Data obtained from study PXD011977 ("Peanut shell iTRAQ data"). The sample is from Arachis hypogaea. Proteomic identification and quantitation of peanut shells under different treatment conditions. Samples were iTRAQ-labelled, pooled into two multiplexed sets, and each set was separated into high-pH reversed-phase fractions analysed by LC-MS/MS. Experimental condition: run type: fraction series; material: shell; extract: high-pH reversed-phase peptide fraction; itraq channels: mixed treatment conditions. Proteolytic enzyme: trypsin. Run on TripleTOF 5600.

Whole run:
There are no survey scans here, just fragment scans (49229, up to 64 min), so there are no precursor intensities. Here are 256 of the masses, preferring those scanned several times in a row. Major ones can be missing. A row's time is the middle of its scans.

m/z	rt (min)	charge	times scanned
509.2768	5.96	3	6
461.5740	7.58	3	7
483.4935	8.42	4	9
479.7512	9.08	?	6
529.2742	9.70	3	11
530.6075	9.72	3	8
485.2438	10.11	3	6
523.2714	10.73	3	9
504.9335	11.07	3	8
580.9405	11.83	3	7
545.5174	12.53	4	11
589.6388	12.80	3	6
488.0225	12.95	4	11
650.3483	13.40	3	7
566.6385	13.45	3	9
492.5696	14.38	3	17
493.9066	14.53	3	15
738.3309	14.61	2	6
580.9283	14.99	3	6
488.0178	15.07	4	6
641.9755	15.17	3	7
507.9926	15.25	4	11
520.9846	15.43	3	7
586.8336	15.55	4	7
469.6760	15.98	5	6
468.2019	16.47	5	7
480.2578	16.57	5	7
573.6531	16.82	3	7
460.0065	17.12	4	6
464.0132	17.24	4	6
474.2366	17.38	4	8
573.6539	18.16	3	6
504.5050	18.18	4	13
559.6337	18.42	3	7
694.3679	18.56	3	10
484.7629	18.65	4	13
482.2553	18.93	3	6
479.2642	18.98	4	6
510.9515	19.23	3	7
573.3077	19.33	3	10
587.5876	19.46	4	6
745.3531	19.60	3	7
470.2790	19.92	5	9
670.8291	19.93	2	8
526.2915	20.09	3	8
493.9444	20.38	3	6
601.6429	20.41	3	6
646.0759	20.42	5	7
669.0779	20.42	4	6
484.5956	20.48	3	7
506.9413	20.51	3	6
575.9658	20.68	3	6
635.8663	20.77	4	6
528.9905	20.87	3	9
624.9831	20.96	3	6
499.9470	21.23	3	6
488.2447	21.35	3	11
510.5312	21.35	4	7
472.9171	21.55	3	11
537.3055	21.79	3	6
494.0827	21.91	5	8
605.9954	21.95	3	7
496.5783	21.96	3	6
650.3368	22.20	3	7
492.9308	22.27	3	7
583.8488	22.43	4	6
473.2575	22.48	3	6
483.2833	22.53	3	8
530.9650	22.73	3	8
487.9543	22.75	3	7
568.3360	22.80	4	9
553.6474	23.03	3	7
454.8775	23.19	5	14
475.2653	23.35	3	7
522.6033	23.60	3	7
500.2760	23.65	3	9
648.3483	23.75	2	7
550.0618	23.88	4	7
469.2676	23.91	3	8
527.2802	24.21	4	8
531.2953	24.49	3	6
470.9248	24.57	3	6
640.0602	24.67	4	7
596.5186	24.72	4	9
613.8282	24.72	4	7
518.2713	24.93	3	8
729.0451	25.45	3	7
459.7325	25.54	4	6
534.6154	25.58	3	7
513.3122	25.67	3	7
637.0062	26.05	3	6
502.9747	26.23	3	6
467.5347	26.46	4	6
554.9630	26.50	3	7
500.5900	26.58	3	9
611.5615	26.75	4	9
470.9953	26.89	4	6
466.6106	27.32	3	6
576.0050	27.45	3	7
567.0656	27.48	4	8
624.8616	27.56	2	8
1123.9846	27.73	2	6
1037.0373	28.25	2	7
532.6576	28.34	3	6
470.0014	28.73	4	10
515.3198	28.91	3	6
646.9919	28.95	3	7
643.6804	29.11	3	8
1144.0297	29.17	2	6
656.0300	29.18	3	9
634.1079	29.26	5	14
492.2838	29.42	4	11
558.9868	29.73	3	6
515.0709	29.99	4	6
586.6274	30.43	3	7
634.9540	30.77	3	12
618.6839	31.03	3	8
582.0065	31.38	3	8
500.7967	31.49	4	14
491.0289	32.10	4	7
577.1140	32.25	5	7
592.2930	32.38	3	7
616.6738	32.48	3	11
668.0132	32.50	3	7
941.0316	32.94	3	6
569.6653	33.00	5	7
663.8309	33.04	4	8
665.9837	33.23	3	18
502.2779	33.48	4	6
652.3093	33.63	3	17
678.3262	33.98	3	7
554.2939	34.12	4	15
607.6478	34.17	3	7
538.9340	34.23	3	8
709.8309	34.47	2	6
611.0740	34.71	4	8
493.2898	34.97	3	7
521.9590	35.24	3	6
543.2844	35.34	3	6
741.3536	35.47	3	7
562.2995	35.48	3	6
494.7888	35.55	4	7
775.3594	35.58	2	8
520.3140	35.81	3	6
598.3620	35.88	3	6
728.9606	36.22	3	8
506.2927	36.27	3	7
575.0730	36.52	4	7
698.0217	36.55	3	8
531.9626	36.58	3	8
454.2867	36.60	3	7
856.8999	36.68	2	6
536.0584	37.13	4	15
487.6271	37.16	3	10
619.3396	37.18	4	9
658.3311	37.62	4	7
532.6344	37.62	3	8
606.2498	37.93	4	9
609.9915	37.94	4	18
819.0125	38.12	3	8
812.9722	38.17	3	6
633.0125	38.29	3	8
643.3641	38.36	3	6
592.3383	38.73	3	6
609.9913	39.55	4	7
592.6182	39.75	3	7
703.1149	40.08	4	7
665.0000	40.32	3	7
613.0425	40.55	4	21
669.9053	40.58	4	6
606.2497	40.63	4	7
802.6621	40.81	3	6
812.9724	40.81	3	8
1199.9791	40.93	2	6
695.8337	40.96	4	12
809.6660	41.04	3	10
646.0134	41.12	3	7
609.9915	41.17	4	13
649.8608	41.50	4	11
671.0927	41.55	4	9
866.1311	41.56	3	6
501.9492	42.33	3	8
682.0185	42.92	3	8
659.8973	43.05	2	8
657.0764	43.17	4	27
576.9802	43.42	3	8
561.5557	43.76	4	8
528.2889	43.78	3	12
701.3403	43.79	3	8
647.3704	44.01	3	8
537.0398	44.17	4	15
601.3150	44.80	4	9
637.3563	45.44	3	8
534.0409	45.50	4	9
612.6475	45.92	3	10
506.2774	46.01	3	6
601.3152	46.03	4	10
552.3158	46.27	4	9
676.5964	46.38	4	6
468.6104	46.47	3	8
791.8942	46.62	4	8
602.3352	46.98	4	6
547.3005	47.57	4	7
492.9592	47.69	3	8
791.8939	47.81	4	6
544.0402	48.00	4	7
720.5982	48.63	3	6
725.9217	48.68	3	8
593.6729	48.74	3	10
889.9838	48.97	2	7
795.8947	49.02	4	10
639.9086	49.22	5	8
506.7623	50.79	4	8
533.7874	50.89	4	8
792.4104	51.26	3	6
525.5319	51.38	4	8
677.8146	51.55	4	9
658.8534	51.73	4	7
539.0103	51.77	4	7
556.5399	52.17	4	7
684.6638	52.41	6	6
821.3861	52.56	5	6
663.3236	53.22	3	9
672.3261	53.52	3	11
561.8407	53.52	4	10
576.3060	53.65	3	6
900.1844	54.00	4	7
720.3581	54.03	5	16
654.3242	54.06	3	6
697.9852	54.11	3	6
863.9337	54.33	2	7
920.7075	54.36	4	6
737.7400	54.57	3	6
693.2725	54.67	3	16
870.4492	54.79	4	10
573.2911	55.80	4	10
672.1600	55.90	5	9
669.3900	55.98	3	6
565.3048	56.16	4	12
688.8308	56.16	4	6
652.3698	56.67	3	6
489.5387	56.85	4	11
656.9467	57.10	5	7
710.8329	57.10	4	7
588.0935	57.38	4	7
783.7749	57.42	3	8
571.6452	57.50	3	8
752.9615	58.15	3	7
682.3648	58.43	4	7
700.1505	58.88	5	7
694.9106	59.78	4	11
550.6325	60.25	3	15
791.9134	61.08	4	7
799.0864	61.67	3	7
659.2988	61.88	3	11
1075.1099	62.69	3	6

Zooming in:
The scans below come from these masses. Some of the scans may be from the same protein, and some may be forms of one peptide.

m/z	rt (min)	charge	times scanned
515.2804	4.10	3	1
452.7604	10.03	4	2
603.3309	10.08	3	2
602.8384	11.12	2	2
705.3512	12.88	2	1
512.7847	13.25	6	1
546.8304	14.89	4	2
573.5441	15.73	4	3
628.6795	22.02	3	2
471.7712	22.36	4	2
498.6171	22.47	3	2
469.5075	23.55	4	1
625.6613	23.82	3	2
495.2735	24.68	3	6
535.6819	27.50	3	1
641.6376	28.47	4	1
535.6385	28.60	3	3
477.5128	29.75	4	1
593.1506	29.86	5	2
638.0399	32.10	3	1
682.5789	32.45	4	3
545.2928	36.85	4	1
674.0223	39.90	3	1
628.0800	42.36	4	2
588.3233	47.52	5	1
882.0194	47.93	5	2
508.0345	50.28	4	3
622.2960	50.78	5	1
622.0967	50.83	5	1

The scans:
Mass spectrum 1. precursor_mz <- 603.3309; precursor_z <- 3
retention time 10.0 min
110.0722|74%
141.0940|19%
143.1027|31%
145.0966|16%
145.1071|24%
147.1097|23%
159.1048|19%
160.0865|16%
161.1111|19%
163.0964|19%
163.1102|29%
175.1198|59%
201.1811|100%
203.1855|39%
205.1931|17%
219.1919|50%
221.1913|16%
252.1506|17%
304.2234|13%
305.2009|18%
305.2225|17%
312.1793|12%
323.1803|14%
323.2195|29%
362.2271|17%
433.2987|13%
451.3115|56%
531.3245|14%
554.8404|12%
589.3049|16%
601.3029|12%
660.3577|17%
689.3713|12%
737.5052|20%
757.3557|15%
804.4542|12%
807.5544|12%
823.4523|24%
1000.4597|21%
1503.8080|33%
Putative peptide: [iTRAQ8plex]-K[iTRAQ8plex]AGWGVMASHR (0.99)
Annotated peaks:
ion	m/z
y1	175.1198
y2	312.1793
y5	601.3029
y7	757.3557
y9	1000.4597
b1	737.5052
b3 2+	433.2987
b5 2+	554.8404
imm. H	110.0722

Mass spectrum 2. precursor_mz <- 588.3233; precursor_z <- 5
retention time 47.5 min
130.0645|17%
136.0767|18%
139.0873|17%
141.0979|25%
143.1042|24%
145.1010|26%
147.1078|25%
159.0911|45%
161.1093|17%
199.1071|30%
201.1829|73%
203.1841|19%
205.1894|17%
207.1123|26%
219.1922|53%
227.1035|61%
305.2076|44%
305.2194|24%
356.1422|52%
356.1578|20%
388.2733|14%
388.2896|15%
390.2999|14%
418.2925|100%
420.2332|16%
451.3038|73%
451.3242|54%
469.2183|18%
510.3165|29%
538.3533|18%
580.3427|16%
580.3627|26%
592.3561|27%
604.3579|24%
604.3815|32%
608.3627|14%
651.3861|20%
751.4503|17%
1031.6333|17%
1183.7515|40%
Putative peptide: [iTRAQ8plex]-LWFK[iTRAQ8plex]PEELVSFTSNAEK[iTRAQ8plex] (0.90)
Annotated peaks:
ion	m/z
y1	451.3242
y2	580.3627
y3	651.3861
b1	418.2925
b2	604.3815
b3	751.4503
b4	1183.7515
b4 2+	592.3561
a1	390.2999
int(PEE)	356.1422
imm. W	159.0911
intact tag	305.2194

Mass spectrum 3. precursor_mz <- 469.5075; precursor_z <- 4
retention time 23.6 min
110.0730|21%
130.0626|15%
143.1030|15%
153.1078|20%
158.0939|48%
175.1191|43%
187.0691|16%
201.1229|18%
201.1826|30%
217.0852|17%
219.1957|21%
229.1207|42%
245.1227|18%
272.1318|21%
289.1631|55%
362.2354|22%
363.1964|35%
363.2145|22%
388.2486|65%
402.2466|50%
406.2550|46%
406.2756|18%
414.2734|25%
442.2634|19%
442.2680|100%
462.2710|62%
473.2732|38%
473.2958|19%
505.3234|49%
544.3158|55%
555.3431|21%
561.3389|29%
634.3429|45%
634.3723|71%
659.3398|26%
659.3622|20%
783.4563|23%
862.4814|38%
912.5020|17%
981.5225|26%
Putative peptide: [iTRAQ8plex]-HILDESVSEVVTSR (0.99)
Annotated peaks:
ion	m/z
y1	175.1191
y3	363.1964
y4	462.2710
y5	561.3389
b1	442.2680
b2	555.3431
b4	783.4563
b5	912.5020
y1-NH3	158.0939
y2-NH3	245.1227
y5-NH3	544.3158
b6-H2O	981.5225
a1	414.2734
imm. H	110.0730
Further peaks fit a co-eluting peptide: [iTRAQ8plex]-TVELDAALGGR, 3+, precursor 469.27. Ions: y3 289.1631, y4 402.2466, y5 473.2732, b2 505.3234, b3 634.3723, y7 659.3398, b5 862.4814

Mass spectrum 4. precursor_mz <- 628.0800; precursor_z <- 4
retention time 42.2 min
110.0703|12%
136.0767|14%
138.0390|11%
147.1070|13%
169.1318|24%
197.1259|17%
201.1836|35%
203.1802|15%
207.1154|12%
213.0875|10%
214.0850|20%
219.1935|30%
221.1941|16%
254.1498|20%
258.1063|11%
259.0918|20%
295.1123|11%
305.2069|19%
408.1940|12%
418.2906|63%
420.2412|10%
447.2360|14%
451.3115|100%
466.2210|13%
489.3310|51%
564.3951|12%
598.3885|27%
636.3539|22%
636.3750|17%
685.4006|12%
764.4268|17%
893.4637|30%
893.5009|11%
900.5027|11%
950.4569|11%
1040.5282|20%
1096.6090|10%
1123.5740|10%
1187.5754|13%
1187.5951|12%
Putative peptide: [iTRAQ8plex]-LAM[Oxidation]QEFM[Oxidation]ILPVGASSFK[iTRAQ8plex] (0.99)
Annotated peaks:
ion	m/z
y1	451.3115
y2	598.3885
y3	685.4006
y6	900.5027
y8	1096.6090
b1	418.2906
b2	489.3310
b3	636.3750
b4	764.4268
b5	893.4637
b6	1040.5282
b7	1187.5754
b7-CH4SO	1123.5740
int(PV-CO)	169.1318
int(PV)	197.1259
int(PVG)	254.1498
int(QE)	258.1063
int(FM[Oxidation])	295.1123
int(FM[Oxidation]I)	408.1940
intact tag	305.2069

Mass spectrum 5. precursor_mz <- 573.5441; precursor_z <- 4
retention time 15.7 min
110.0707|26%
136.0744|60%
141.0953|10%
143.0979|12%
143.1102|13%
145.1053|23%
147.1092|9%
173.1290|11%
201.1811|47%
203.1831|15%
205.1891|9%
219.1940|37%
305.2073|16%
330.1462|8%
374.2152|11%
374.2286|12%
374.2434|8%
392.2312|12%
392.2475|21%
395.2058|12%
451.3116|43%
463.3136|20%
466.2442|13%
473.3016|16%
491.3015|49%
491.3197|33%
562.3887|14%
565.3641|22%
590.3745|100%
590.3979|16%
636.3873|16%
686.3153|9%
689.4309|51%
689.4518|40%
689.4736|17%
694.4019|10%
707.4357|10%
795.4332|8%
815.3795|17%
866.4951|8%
Putative peptide: TVGHAGYELGADASGVVAGGAK[iTRAQ8plex] (0.90)
Annotated peaks:
ion	m/z
y1	451.3116
y4	636.3873
y5	707.4357
b4	395.2058
b5	466.2442
b7	686.3153
b8	815.3795
y8-NH3 2+	473.3016
a2	173.1290
imm. H	110.0707
imm. Y	136.0744
intact tag	305.2073

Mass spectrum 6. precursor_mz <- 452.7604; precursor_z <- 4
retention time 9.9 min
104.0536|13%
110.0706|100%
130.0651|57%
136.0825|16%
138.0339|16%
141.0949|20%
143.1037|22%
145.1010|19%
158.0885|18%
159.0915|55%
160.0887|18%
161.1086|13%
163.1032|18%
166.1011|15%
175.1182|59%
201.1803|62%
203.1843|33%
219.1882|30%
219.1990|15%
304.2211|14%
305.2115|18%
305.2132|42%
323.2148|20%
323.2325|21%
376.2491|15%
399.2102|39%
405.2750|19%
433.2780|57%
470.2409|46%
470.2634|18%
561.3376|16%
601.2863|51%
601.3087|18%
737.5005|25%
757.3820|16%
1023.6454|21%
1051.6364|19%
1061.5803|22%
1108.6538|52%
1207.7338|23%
Putative peptide: [iTRAQ8plex]-K[iTRAQ8plex]AGWGVMASHR (0.99)
Annotated peaks:
ion	m/z
y1	175.1182
y3	399.2102
y4	470.2409
y5	601.2863
y7	757.3820
b1	737.5005
b3 2+	433.2780
b4	1051.6364
b5	1108.6538
b6	1207.7338
y1-NH3	158.0885
a4	1023.6454
imm. M	104.0536
imm. H	110.0706
imm. W	159.0915
intact tag	305.2115

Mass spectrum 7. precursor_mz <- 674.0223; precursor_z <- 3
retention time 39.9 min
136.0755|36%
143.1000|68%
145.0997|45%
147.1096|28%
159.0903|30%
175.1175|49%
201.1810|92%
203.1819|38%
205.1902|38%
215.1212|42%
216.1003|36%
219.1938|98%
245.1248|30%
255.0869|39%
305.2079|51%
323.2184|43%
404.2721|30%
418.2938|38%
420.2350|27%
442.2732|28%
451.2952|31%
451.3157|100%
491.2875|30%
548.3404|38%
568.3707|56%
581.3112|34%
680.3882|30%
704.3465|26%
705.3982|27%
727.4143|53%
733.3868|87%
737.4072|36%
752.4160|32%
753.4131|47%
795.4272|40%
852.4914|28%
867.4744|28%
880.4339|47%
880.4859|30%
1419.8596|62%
Putative peptide: [iTRAQ8plex]-WGGQFVTNVFEK[iTRAQ8plex] (0.90)
Annotated peaks:
ion	m/z
y1	451.3157
y3	727.4143
b1	491.2875
b4	733.3868
b5	880.4339
a4	705.3982
imm. W	159.0903
intact tag	305.2079

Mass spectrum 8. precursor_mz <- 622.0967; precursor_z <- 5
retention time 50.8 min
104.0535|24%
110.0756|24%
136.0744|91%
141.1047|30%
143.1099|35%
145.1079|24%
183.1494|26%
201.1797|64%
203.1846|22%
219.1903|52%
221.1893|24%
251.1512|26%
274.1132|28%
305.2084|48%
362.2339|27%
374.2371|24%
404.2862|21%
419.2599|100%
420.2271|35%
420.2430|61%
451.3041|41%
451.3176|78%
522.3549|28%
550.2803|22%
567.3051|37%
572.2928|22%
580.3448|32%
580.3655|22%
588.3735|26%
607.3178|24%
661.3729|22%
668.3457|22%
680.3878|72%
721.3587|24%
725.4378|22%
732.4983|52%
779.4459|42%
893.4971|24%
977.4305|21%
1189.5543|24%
Putative peptide: [iTRAQ8plex]-NMGNTGDVNLYAQMIDDAEGLEK[iTRAQ8plex] (0.90)
Annotated peaks:
ion	m/z
y1	451.3176
y2	580.3655
b1	419.2599
b2	550.2803
b3	607.3178
b4	721.3587
b7-NH3	977.4305
b9-H2O	1189.5543
imm. M	104.0535
imm. Y	136.0744
intact tag	305.2084

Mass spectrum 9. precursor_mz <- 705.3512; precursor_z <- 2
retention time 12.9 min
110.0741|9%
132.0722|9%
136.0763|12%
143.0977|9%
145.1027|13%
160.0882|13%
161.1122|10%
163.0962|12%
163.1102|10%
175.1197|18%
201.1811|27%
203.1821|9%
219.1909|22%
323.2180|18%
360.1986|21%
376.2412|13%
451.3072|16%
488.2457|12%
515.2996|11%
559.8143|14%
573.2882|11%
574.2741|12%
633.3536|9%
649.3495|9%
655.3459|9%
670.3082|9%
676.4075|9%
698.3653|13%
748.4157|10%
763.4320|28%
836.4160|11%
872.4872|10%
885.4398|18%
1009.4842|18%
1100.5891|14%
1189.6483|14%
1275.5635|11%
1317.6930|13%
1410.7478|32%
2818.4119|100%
Putative peptide: no confident match

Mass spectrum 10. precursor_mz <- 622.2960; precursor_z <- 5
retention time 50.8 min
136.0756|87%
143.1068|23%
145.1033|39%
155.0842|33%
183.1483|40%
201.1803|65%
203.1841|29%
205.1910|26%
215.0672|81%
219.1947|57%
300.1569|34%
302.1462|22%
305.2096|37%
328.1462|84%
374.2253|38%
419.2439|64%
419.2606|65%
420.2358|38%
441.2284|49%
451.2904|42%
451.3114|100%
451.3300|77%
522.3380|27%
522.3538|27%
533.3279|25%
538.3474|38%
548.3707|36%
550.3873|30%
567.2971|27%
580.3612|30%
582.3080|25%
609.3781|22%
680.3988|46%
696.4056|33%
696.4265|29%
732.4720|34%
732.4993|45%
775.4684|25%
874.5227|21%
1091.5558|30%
Putative peptide: [iTRAQ8plex]-N[Deamidated]MGNTGDVNLYAQMIDDAEGLEK[iTRAQ8plex] (0.25); alternatively [iTRAQ8plex]-NMGNTGDVNLYAQMIDDAEGLEK[iTRAQ8plex] as its M+1 isotope (0.15); alternatively [iTRAQ8plex]-NMGNTGDVN[Deamidated]LYAQMIDDAEGLEK[iTRAQ8plex] (0.10); alternatively [iTRAQ8plex]-NMGN[Deamidated]TGDVNLYAQMIDDAEGLEK[iTRAQ8plex] (0.05)
Either deamidation, or the instrument picked a heavier isotope.
Annotated peaks, assuming the first:
ion	m/z
y1	451.3114
y2	580.3612
b1	420.2358
y4-H2O	732.4720
y8-NH3 2+	582.3080
imm. Y	136.0756
intact tag	305.2096

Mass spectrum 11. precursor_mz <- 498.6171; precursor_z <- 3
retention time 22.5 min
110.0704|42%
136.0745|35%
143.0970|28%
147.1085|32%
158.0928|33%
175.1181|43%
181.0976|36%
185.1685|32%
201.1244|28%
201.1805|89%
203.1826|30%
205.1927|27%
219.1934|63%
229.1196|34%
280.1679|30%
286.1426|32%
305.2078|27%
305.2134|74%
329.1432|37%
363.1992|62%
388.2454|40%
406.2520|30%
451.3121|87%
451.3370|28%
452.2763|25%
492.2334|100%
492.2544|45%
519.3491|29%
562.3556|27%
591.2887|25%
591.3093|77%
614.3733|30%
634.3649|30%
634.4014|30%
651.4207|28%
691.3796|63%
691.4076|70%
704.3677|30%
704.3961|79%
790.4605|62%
Putative peptide: [iTRAQ8plex]-TLDGVLVESTR (0.99)
Annotated peaks:
ion	m/z
y1	175.1181
y3	363.1992
y4	492.2334
y5	591.3093
y6	704.3961
b1	406.2520
b2	519.3491
b3	634.3649
b4	691.3796
b5	790.4605
y1-NH3	158.0928
int(LDG)	286.1426
intact tag	305.2134

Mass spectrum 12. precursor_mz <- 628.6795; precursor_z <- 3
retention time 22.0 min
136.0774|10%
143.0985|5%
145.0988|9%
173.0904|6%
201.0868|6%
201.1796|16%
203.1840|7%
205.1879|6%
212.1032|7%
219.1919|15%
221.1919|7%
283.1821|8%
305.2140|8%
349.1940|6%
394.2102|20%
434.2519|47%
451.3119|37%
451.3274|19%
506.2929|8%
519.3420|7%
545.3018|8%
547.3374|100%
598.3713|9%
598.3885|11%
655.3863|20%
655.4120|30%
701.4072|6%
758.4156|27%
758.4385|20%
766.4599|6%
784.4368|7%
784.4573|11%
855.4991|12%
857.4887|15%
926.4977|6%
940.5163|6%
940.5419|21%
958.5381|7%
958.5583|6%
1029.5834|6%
Putative peptide: [iTRAQ8plex]-EIPGGVTAAEGFK[iTRAQ8plex] (0.99)
Annotated peaks:
ion	m/z
y1	451.3119
y2	598.3885
y3	655.4120
y4	784.4573
y5	855.4991
y6	926.4977
b1	434.2519
b2	547.3374
b4	701.4072
b5	758.4385
b6	857.4887
b7	958.5583
b8	1029.5834
y4-H2O	766.4599
b7-H2O	940.5419
a2	519.3420
int(TA-CO)	145.0988
int(TA)	173.0904
int(AE)	201.0868
int(PGG)	212.1032
intact tag	305.2140

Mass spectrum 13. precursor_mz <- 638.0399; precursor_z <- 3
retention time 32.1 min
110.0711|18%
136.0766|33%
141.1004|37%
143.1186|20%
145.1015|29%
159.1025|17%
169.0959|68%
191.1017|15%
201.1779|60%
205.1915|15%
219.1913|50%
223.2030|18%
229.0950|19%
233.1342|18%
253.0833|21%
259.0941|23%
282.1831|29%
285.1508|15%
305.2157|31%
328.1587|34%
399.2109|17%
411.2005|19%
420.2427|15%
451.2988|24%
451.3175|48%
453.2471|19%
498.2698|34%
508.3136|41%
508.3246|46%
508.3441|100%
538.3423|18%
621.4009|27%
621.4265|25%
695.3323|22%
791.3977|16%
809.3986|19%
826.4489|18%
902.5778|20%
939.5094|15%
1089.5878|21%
Putative peptide: AVNNVNTIIAPALIGK[iTRAQ8plex] (0.99)
Annotated peaks:
ion	m/z
y1	451.3175
y2	508.3441
y3	621.4265
y6	902.5778
b3	285.1508
b4	399.2109
b5	498.2698
b8	826.4489
b9	939.5094
b7-H2O	695.3323
b8-NH3	809.3986
b11-H2O	1089.5878
a2	143.1186
int(IAP)	282.1831
int(VNN)	328.1587
intact tag	305.2157

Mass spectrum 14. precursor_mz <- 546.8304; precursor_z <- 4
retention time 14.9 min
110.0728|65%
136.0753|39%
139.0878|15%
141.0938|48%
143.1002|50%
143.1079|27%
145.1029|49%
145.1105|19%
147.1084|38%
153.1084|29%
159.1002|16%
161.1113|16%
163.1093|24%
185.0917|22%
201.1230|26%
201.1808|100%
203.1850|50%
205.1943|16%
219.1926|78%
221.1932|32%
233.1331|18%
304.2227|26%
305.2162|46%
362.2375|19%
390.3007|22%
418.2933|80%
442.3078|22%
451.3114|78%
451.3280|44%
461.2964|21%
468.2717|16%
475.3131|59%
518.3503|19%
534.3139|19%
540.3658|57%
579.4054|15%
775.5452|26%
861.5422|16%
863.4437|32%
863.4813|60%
Putative peptide: [iTRAQ8plex]-IGATTDLEPVK[iTRAQ8plex]K[iTRAQ8plex] (0.99)
Annotated peaks:
ion	m/z
y1	451.3114
y2 2+	442.3078
y4 2+	540.3658
b1	418.2933
b2	475.3131
b6	863.4813
a1	390.3007
a3	518.3503

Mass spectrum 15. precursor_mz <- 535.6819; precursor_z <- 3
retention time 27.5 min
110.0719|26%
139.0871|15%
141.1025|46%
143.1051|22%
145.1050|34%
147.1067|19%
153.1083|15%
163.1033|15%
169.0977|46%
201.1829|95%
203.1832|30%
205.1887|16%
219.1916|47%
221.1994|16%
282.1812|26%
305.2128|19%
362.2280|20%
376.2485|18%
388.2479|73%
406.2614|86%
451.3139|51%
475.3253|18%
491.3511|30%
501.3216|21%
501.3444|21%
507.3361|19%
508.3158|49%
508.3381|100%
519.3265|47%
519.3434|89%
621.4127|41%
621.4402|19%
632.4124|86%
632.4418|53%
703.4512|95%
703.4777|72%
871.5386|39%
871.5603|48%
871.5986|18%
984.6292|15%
Putative peptide: [iTRAQ8plex]-VTRPILGIK[iTRAQ8plex] (0.45); alternatively [iTRAQ8plex]-VPDRVLLGK[iTRAQ8plex] (0.15)
The fragments do not clearly separate these candidates.
Annotated peaks, assuming the first:
ion	m/z
y1	451.3139
y3	621.4127
b5	871.5603
b6	984.6292
intact tag	305.2128

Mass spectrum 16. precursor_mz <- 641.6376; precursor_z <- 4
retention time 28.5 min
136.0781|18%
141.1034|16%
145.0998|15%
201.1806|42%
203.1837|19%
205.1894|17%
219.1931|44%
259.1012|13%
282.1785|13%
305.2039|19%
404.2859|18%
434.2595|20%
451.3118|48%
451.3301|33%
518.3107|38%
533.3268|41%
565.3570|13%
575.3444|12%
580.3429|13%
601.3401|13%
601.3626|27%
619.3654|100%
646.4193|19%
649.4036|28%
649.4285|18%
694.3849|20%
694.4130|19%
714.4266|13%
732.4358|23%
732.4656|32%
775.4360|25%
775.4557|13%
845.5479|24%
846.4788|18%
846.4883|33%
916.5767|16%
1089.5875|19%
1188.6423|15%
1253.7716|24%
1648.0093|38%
Putative peptide: [iTRAQ8plex]-VNTIIAPALIGK[iTRAQ8plex]DPTK[iTRAQ8plex] (0.99)
Annotated peaks:
ion	m/z
y1	451.3118
y3	649.4285
y6	1253.7716
y10	1648.0093
b1	404.2859
b2	518.3107
b3	619.3654
b4	732.4656
b5	845.5479
b6	916.5767
b3-H2O	601.3626
b4-H2O	714.4266
int(IAP)	282.1785

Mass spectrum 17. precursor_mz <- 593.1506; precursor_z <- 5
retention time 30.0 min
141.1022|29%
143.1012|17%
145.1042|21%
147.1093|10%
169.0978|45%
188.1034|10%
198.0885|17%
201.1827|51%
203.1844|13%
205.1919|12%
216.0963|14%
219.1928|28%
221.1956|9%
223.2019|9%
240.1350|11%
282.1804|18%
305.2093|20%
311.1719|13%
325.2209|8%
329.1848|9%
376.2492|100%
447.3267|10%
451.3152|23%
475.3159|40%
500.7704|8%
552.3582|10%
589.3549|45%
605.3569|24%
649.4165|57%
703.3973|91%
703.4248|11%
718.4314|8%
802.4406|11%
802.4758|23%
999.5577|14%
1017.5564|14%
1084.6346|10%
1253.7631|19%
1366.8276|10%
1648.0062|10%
Against scan 16, the neutral mass is about 398.20 Da heavier. Recurring here: that scan's y1, y3, y6 and y10. Moved by the same mass: that scan's b1 to 802.4758 (b5 here), b3 to 1017.5564 (b7 here).
Putative peptide: [iTRAQ8plex]-AVNNVNTIIAPALIGK[iTRAQ8plex]DPTK[iTRAQ8plex] (0.99)
Annotated peaks:
ion	m/z
y1	451.3152
y2	552.3582
y3	649.4165
y6	1253.7631
y7	1366.8276
y10	1648.0062
b1	376.2492
b2	475.3159
b3	589.3549
b4	703.3973
b5	802.4758
b7	1017.5564
b7-H2O	999.5577
a2	447.3267
int(AP-CO)	141.1022
int(AP)	169.0978
int(NT-CO)	188.1034
int(NT-H2O)	198.0885
int(NT)	216.0963
int(APA)	240.1350
int(IAP)	282.1804
int(NTI-H2O)	311.1719
int(NTI)	329.1848
int(GK[iTRAQ8plex]D)	605.3569
int(IGK[iTRAQ8plex]D)	718.4314
intact tag	305.2093

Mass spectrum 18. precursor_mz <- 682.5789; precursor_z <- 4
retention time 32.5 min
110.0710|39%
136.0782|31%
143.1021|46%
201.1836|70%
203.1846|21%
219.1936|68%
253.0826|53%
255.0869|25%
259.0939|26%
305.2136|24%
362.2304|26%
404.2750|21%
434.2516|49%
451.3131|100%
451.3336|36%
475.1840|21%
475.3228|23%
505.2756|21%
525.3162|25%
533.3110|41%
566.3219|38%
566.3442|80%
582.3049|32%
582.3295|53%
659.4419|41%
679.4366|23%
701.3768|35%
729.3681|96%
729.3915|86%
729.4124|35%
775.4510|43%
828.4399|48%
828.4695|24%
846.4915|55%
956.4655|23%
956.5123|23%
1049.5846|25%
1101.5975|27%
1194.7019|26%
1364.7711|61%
Putative peptide: [iTRAQ8plex]-GYGFVQFDTEESAQNAIDK[iTRAQ8plex] (0.99)
Annotated peaks:
ion	m/z
y1	451.3131
y2	566.3442
y3	679.4366
b1	362.2304
b2	525.3162
b3	582.3295
b4	729.3915
b5	828.4695
b6	956.5123
y5-H2O	846.4915
imm. Y	136.0782
intact tag	305.2136

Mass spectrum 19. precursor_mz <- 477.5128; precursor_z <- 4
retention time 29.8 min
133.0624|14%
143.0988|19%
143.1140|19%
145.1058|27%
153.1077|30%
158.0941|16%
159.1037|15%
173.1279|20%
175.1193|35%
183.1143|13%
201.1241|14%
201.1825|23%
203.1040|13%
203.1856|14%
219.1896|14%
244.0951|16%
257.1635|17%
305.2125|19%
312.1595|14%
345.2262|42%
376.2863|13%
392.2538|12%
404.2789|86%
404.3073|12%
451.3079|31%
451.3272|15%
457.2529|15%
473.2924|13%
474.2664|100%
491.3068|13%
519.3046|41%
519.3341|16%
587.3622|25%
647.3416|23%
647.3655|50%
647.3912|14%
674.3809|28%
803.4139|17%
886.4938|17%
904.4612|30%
Putative peptide: [iTRAQ8plex]-VN[Deamidated]QIGSVTESIEAVR (0.95)
Annotated peaks:
ion	m/z
y1	175.1193
y3	345.2262
y4	474.2664
y5	587.3622
y6	674.3809
y7	803.4139
y8	904.4612
b1	404.2789
b2	519.3046
b3	647.3655
y1-NH3	158.0941
y2-NH3	257.1635
b6-H2O	886.4938
a1	376.2863
a2	491.3068
int(VT-CO)	173.1279
int(VT-H2O)	183.1143
int(VT)	201.1241
int(N[Deamidated]Q)	244.0951
intact tag	305.2125

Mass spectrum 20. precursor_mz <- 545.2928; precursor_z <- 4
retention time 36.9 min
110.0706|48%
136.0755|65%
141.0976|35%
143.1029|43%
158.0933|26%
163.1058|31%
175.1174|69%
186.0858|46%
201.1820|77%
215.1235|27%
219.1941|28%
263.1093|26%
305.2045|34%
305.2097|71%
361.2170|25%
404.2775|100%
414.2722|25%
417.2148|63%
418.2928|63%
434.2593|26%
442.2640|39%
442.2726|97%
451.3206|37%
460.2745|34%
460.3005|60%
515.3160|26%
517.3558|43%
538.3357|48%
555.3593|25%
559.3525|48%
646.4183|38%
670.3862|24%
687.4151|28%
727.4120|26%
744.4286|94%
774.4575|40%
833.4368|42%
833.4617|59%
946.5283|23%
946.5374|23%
Putative peptide: [iTRAQ8plex]-HLYDLFNQVGQVVSVR (0.99)
Annotated peaks:
ion	m/z
y1	175.1174
y3	361.2170
y4	460.2745
y5	559.3525
y6	687.4151
y7	744.4286
b1	442.2726
b2	555.3593
b4	833.4368
b4 2+	417.2148
b5	946.5283
y1-NH3	158.0933
y6-NH3	670.3862
y7-NH3	727.4120
a1	414.2722
int(GQ)	186.0858
imm. H	110.0706
imm. Y	136.0755
intact tag	305.2097

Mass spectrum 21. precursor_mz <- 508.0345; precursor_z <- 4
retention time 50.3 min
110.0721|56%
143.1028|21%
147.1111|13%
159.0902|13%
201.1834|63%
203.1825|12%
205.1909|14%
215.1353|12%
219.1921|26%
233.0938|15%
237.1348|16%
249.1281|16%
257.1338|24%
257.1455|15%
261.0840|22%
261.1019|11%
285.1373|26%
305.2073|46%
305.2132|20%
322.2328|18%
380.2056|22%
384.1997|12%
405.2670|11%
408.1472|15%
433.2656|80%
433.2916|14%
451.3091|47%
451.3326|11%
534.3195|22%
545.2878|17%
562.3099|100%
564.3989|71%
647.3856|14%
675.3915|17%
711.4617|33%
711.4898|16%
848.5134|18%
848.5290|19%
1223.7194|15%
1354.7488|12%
Putative peptide: [iTRAQ8plex]-QEIMEFVHFLK[iTRAQ8plex] (0.99)
Annotated peaks:
ion	m/z
y1	451.3091
y2	564.3989
y3	711.4617
y4	848.5290
y7	1223.7194
y8	1354.7488
b1	433.2656
b2	562.3099
b3	675.3915
b2-NH3	545.2878
a1	405.2670
a2	534.3195
a3	647.3856
int(ME-CO)	233.0938
int(VH)	237.1348
int(HF-CO)	257.1338
int(ME)	261.0840
int(HF)	285.1373
int(FVH)	384.1997
imm. H	110.0721
intact tag	305.2132

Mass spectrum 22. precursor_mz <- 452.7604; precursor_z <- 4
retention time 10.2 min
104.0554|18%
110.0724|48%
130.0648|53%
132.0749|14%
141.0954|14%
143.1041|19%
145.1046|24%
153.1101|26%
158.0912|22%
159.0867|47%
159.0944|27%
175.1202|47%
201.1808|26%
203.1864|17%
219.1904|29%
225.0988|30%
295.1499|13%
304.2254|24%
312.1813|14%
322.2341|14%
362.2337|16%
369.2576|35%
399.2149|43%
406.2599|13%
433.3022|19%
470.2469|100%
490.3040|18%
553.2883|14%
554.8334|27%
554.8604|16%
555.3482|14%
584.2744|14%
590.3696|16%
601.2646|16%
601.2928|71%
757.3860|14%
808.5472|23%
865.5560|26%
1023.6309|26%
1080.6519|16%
The same precursor as scan 6 and at about the same time. The peaks in common include scan 6's y1, y3, y4, y5 and y7.
Putative peptide: [iTRAQ8plex]-K[iTRAQ8plex]AGWGVMASHR (0.99)
Annotated peaks:
ion	m/z
y1	175.1202
y2	312.1813
y3	399.2149
y4	470.2469
y5	601.2928
y7	757.3860
b1 2+	369.2576
b2	808.5472
b3	865.5560
b3 2+	433.3022
b5 2+	554.8334
y1-NH3	158.0912
y2-NH3	295.1499
y5-NH3	584.2744
int(SH)	225.0988
imm. M	104.0554
imm. H	110.0724
imm. W	159.0944

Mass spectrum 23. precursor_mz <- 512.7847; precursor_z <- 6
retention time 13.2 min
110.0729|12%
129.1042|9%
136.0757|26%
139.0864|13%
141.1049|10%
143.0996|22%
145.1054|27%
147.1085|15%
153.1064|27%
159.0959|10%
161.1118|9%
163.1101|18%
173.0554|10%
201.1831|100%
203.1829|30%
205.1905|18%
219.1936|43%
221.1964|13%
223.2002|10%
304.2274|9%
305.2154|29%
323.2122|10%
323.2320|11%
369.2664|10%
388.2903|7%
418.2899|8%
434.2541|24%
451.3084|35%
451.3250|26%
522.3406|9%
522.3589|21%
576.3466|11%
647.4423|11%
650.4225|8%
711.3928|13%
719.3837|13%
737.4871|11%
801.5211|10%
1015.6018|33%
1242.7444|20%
Putative peptide: [iTRAQ8plex]-K[iTRAQ8plex]YDLNFK[iTRAQ8plex]EENNNGAAK[iTRAQ8plex] (0.90)
Annotated peaks:
ion	m/z
y1	451.3250
y2	522.3589
y4	650.4225
b1 2+	369.2664
b3	1015.6018
b5	1242.7444
imm. Y	136.0757
intact tag	305.2154

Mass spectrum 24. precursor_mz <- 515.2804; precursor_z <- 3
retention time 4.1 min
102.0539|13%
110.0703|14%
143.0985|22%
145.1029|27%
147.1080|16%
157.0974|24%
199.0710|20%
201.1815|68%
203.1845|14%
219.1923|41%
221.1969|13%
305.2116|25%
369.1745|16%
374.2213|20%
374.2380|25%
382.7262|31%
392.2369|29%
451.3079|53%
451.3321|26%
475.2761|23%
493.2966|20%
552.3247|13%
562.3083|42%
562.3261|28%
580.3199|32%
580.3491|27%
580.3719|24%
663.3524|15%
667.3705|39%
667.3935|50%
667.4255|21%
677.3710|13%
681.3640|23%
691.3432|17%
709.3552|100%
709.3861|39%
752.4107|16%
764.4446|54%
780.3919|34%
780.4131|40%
Putative peptide: [iTRAQ8plex]-STSEAPSEK[iTRAQ8plex] (0.99)
Annotated peaks:
ion	m/z
y1	451.3079
y2	580.3719
y3	667.3935
y4	764.4446
y4 2+	382.7262
b1	392.2369
b2	493.2966
b3	580.3199
b4	709.3552
b5	780.4131
y4-NH3 2+	374.2213
b2-H2O	475.2761
b3-H2O	562.3083
b4-H2O	691.3432
a3	552.3247
a4	681.3640
a5	752.4107
imm. E	102.0539
intact tag	305.2116

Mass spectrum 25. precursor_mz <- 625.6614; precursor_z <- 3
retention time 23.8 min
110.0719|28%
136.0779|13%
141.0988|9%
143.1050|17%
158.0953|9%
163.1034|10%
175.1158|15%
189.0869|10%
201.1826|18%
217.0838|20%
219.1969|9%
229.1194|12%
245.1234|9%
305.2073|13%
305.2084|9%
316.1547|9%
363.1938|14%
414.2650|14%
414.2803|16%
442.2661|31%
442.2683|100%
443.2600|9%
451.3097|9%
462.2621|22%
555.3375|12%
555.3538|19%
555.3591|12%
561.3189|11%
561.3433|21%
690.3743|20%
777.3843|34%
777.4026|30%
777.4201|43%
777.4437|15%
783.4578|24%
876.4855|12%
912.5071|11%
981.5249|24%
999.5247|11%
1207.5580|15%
Same neutral mass as scan 3, at another charge and at about the same time. Shared peaks include that scan's b1, b2, b4, b5, y1, y3, y4 and y5.
Putative peptide: [iTRAQ8plex]-HILDESVSEVVTSR (0.99)
Annotated peaks:
ion	m/z
y1	175.1158
y3	363.1938
y4	462.2621
y5	561.3433
y6	690.3743
y7	777.4026
y8	876.4855
y11	1207.5580
b1	442.2683
b2	555.3538
b4	783.4578
b5	912.5071
b6	999.5247
y1-NH3	158.0953
y2-NH3	245.1234
b6-H2O	981.5249
a1	414.2803
int(TS)	189.0869
int(ES)	217.0838
int(LD)	229.1194
imm. H	110.0719
intact tag	305.2084

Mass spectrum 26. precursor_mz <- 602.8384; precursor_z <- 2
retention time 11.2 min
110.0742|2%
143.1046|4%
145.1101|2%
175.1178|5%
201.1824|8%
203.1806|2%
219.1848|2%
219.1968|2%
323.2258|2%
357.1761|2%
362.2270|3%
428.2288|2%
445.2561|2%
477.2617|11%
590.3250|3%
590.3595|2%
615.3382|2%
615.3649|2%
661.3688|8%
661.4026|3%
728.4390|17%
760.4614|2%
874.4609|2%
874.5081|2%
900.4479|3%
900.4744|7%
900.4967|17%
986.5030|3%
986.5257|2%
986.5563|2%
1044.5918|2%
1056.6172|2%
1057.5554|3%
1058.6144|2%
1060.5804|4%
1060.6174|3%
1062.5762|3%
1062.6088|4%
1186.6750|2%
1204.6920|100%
Putative peptide: [iTRAQ8plex]-GDLAVNVGR (0.99)
Annotated peaks:
ion	m/z
y1	175.1178
y4	445.2561
y6	615.3649
y7	728.4390
b1	362.2270
b2	477.2617
b3	590.3595
b4	661.3688
b5	760.4614
b6	874.5081
y4-NH3	428.2288
prec	1204.6920

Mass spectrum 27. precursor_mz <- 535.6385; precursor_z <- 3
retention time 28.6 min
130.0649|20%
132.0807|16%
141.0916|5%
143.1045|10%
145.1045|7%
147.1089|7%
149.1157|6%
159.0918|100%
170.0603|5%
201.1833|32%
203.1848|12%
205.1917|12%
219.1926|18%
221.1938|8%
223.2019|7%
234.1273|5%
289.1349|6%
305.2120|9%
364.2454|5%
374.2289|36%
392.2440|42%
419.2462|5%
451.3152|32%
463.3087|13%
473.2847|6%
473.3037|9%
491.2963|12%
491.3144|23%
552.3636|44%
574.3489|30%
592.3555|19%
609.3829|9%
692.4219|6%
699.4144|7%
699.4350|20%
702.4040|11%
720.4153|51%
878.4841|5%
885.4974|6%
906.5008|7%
Putative peptide: [iTRAQ8plex]-SVTQWFTK[iTRAQ8plex] (0.99)
Annotated peaks:
ion	m/z
y1	451.3152
y2	552.3636
y3	699.4350
y4	885.4974
b1	392.2440
b2	491.3144
b3	592.3555
b4	720.4153
b5	906.5008
b2-H2O	473.3037
b3-H2O	574.3489
b4-H2O	702.4040
a1	364.2454
a2	463.3087
a4	692.4219
imm. W	159.0918
intact tag	305.2120

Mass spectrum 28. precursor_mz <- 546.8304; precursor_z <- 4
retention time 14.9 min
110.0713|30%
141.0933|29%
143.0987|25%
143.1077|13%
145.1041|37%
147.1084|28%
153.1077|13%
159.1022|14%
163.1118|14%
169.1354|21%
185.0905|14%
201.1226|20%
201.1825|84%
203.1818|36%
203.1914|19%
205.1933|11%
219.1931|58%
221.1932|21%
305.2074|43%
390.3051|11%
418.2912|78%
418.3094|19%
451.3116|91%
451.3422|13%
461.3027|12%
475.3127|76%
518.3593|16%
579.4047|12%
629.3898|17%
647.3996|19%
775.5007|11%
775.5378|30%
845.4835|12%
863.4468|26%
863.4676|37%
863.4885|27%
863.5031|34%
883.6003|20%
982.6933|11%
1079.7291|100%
The same precursor as scan 14 and at about the same time. Recurring here: scan 14's b1, b2, b6 and y1.
Putative peptide: [iTRAQ8plex]-IGATTDLEPVK[iTRAQ8plex]K[iTRAQ8plex] (0.99)
Annotated peaks:
ion	m/z
y1	451.3116
y2	883.6003
y4	1079.7291
b1	418.2912
b2	475.3127
b4	647.3996
b6	863.4676
b4-H2O	629.3898
a3	518.3593
intact tag	305.2074

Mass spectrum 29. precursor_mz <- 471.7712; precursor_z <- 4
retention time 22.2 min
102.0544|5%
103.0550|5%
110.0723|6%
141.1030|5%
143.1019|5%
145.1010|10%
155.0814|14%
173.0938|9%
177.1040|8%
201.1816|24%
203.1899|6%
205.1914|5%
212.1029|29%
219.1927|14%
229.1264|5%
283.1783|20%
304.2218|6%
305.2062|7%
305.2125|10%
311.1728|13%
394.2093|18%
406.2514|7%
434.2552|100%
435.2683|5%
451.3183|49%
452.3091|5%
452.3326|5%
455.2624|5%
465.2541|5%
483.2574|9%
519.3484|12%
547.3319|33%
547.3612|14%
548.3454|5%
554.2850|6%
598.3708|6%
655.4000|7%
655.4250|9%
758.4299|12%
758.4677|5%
The same neutral mass as scan 12, at another charge and at about the same time. Recurring here: scan 12's b1, b2, b5, y1 and y3.
Putative peptide: [iTRAQ8plex]-EIPGGVTAAEGFK[iTRAQ8plex] (0.99)
Annotated peaks:
ion	m/z
y1	451.3183
y2	598.3708
y3	655.4000
b1	434.2552
b2	547.3319
b5	758.4299
y6-NH3 2+	455.2624
a1	406.2514
a2	519.3484
int(PG)	155.0814
int(TA)	173.0938
int(PGG)	212.1029
int(PGGV)	311.1728
int(PGGVTA)	483.2574
imm. E	102.0544
intact tag	305.2125

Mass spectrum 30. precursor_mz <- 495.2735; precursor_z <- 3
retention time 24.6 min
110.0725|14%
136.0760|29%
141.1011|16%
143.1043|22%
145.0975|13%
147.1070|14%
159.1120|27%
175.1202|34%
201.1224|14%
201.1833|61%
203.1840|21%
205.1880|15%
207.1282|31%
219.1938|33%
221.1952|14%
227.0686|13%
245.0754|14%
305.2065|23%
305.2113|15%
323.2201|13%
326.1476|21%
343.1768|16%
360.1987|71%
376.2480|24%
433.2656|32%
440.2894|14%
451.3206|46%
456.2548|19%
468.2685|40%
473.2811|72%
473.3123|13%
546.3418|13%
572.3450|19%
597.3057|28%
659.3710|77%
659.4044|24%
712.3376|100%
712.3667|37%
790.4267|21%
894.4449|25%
Putative peptide: [iTRAQ8plex]-YEDISVLGQR (0.99)
Annotated peaks:
ion	m/z
y1	175.1202
y3	360.1987
y4	473.2811
y5	572.3450
y6	659.3710
b1	468.2685
b2	597.3057
b3	712.3376
y3-NH3	343.1768
y4-NH3	456.2548
b5-H2O	894.4449
a1	440.2894
int(IS)	201.1224
int(ED)	245.0754
imm. Y	136.0760
intact tag	305.2113

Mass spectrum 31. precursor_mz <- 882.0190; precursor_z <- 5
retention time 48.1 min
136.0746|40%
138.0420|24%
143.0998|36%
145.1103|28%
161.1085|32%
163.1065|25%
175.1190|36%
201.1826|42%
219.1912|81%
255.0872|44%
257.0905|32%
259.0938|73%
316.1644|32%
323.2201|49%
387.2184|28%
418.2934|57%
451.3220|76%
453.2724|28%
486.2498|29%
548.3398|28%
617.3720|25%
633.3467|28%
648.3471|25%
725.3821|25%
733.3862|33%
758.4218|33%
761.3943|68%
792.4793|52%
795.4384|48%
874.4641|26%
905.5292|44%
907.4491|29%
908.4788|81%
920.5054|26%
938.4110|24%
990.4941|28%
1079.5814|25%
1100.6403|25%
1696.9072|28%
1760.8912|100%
Putative peptide: none found

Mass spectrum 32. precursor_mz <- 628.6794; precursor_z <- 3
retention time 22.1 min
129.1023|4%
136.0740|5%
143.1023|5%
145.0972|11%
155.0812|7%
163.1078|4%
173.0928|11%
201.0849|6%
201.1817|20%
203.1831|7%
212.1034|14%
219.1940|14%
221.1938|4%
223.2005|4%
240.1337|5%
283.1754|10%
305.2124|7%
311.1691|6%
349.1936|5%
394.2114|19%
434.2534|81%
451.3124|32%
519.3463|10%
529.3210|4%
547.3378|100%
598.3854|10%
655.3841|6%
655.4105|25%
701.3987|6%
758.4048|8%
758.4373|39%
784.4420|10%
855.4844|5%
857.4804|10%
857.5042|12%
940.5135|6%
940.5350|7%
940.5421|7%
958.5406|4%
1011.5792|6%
The same precursor as scan 12 and at about the same time. The peaks in common include scan 12's b5, b6, b7, y1, y2, y3, y4 and y5.
Putative peptide: [iTRAQ8plex]-EIPGGVTAAEGFK[iTRAQ8plex] (0.99)
Annotated peaks:
ion	m/z
y1	451.3124
y2	598.3854
y3	655.4105
y4	784.4420
y5	855.4844
b1	434.2534
b2	547.3378
b4	701.3987
b5	758.4373
b6	857.5042
b7	958.5406
b2-H2O	529.3210
b7-H2O	940.5421
b8-H2O	1011.5792
a2	519.3463
int(TA-CO)	145.0972
int(PG)	155.0812
int(TA)	173.0928
int(AE)	201.0849
int(PGG)	212.1034
int(PGGV)	311.1691
intact tag	305.2124

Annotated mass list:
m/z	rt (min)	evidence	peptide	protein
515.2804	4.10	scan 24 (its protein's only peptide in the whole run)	[iTRAQ8plex]-STSEAPSEK[iTRAQ8plex]	Co-chaperone protein p23 (A0A445CMF2) (rests on one peptide)
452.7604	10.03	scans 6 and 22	[iTRAQ8plex]-K[iTRAQ8plex]AGWGVMASHR	phosphopyruvate hydratase (A0A445CQ67)
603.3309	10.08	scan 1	[iTRAQ8plex]-K[iTRAQ8plex]AGWGVMASHR	phosphopyruvate hydratase (A0A445CQ67)
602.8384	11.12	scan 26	[iTRAQ8plex]-GDLAVNVGR	Nucleoside diphosphate kinase (A0A445D6G7)
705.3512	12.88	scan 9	unknown	-
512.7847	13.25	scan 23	[iTRAQ8plex]-K[iTRAQ8plex]YDLNFK[iTRAQ8plex]EENNNGAAK[iTRAQ8plex]	phosphopyruvate hydratase (A0A445CQ67)
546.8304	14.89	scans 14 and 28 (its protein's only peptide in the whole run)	[iTRAQ8plex]-IGATTDLEPVK[iTRAQ8plex]K[iTRAQ8plex]	Pectinesterase (A0A445EHF2) (rests on one peptide)
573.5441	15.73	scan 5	TVGHAGYELGADASGVVAGGAK[iTRAQ8plex]	Uncharacterized protein (A0A6B9VBK0)
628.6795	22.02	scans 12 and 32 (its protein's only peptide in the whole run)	[iTRAQ8plex]-EIPGGVTAAEGFK[iTRAQ8plex]	Arginine biosynthesis bifunctional protein ArgJ, chloroplastic (A0A445AFY6) (rests on one peptide)
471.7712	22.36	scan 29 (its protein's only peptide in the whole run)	[iTRAQ8plex]-EIPGGVTAAEGFK[iTRAQ8plex]	Arginine biosynthesis bifunctional protein ArgJ, chloroplastic (A0A445AFY6) (rests on one peptide)
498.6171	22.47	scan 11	[iTRAQ8plex]-TLDGVLVESTR	peptidylprolyl isomerase (A0A445ARD4)
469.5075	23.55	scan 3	[iTRAQ8plex]-HILDESVSEVVTSR	Signal peptidase complex subunit 2 (A0A444YD49)
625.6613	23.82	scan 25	[iTRAQ8plex]-HILDESVSEVVTSR	Signal peptidase complex subunit 2 (A0A444YD49)
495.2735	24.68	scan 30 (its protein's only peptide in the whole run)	[iTRAQ8plex]-YEDISVLGQR	Complex III subunit 9 (A0A445CQN5) (rests on one peptide)
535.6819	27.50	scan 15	[iTRAQ8plex]-VTRPILGIK[iTRAQ8plex] (only a guess)	-
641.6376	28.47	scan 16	[iTRAQ8plex]-VNTIIAPALIGK[iTRAQ8plex]DPTK[iTRAQ8plex]	phosphopyruvate hydratase (A0A445CQ67)
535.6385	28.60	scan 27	[iTRAQ8plex]-SVTQWFTK[iTRAQ8plex]	Signal peptidase complex subunit 2 (A0A444YD49)
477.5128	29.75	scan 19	[iTRAQ8plex]-VN[Deamidated]QIGSVTESIEAVR	phosphopyruvate hydratase (A0A445CQ67)
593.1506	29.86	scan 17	[iTRAQ8plex]-AVNNVNTIIAPALIGK[iTRAQ8plex]DPTK[iTRAQ8plex]	phosphopyruvate hydratase (A0A445CQ67)
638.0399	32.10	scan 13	AVNNVNTIIAPALIGK[iTRAQ8plex]	phosphopyruvate hydratase (A0A445CQ67)
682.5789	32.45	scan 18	[iTRAQ8plex]-GYGFVQFDTEESAQNAIDK[iTRAQ8plex]	Polyadenylate-binding protein (A0A445CXW8)
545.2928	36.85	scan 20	[iTRAQ8plex]-HLYDLFNQVGQVVSVR	Polyadenylate-binding protein (A0A445CXW8)
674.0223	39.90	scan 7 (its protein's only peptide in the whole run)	[iTRAQ8plex]-WGGQFVTNVFEK[iTRAQ8plex]	SnoaL-like domain-containing protein (A0A445EB89) (rests on one peptide)
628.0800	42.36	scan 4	[iTRAQ8plex]-LAM[Oxidation]QEFM[Oxidation]ILPVGASSFK[iTRAQ8plex]	phosphopyruvate hydratase (A0A445CQ67)
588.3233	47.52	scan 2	[iTRAQ8plex]-LWFK[iTRAQ8plex]PEELVSFTSNAEK[iTRAQ8plex]	Nucleoside diphosphate kinase (A0A445D6G7)
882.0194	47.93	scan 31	unknown	-
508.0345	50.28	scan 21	[iTRAQ8plex]-QEIMEFVHFLK[iTRAQ8plex]	AAA+ ATPase domain-containing protein (A0A445E465)
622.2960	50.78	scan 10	[iTRAQ8plex]-N[Deamidated]MGNTGDVNLYAQMIDDAEGLEK[iTRAQ8plex] (only a guess)	IBB domain-containing protein (A0A445BKU3), if the peptide is right
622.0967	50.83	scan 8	[iTRAQ8plex]-NMGNTGDVNLYAQMIDDAEGLEK[iTRAQ8plex]	IBB domain-containing protein (A0A445BKU3)

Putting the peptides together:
- Scans 1, 4, 6, 13, 16, 17, 19, 22 and 23: 7 peptides of phosphopyruvate hydratase (Ahy_A06g027922, A0A445CQ67). These scans cover residues 66-85, 168-184, 262-277, 353-367 and 371-381 of its 444 residues.
- Scans 2 and 26: 2 peptides of Nucleoside diphosphate kinase (Ahy_A05g024711, A0A445D6G7). These scans cover residues 184-192 and 210-226 of its 232 residues.
- Scans 3, 25 and 27: 2 peptides of Signal peptidase complex subunit 2 (Ahy_B07g087867, A0A444YD49). These scans cover residues 19-32 and 146-153 of its 181 residues.
- Scans 18 and 20: 2 peptides of Polyadenylate-binding protein (Ahy_A06g030930, A0A445CXW8). These scans cover residues 57-72 and 171-189 of its 659 residues.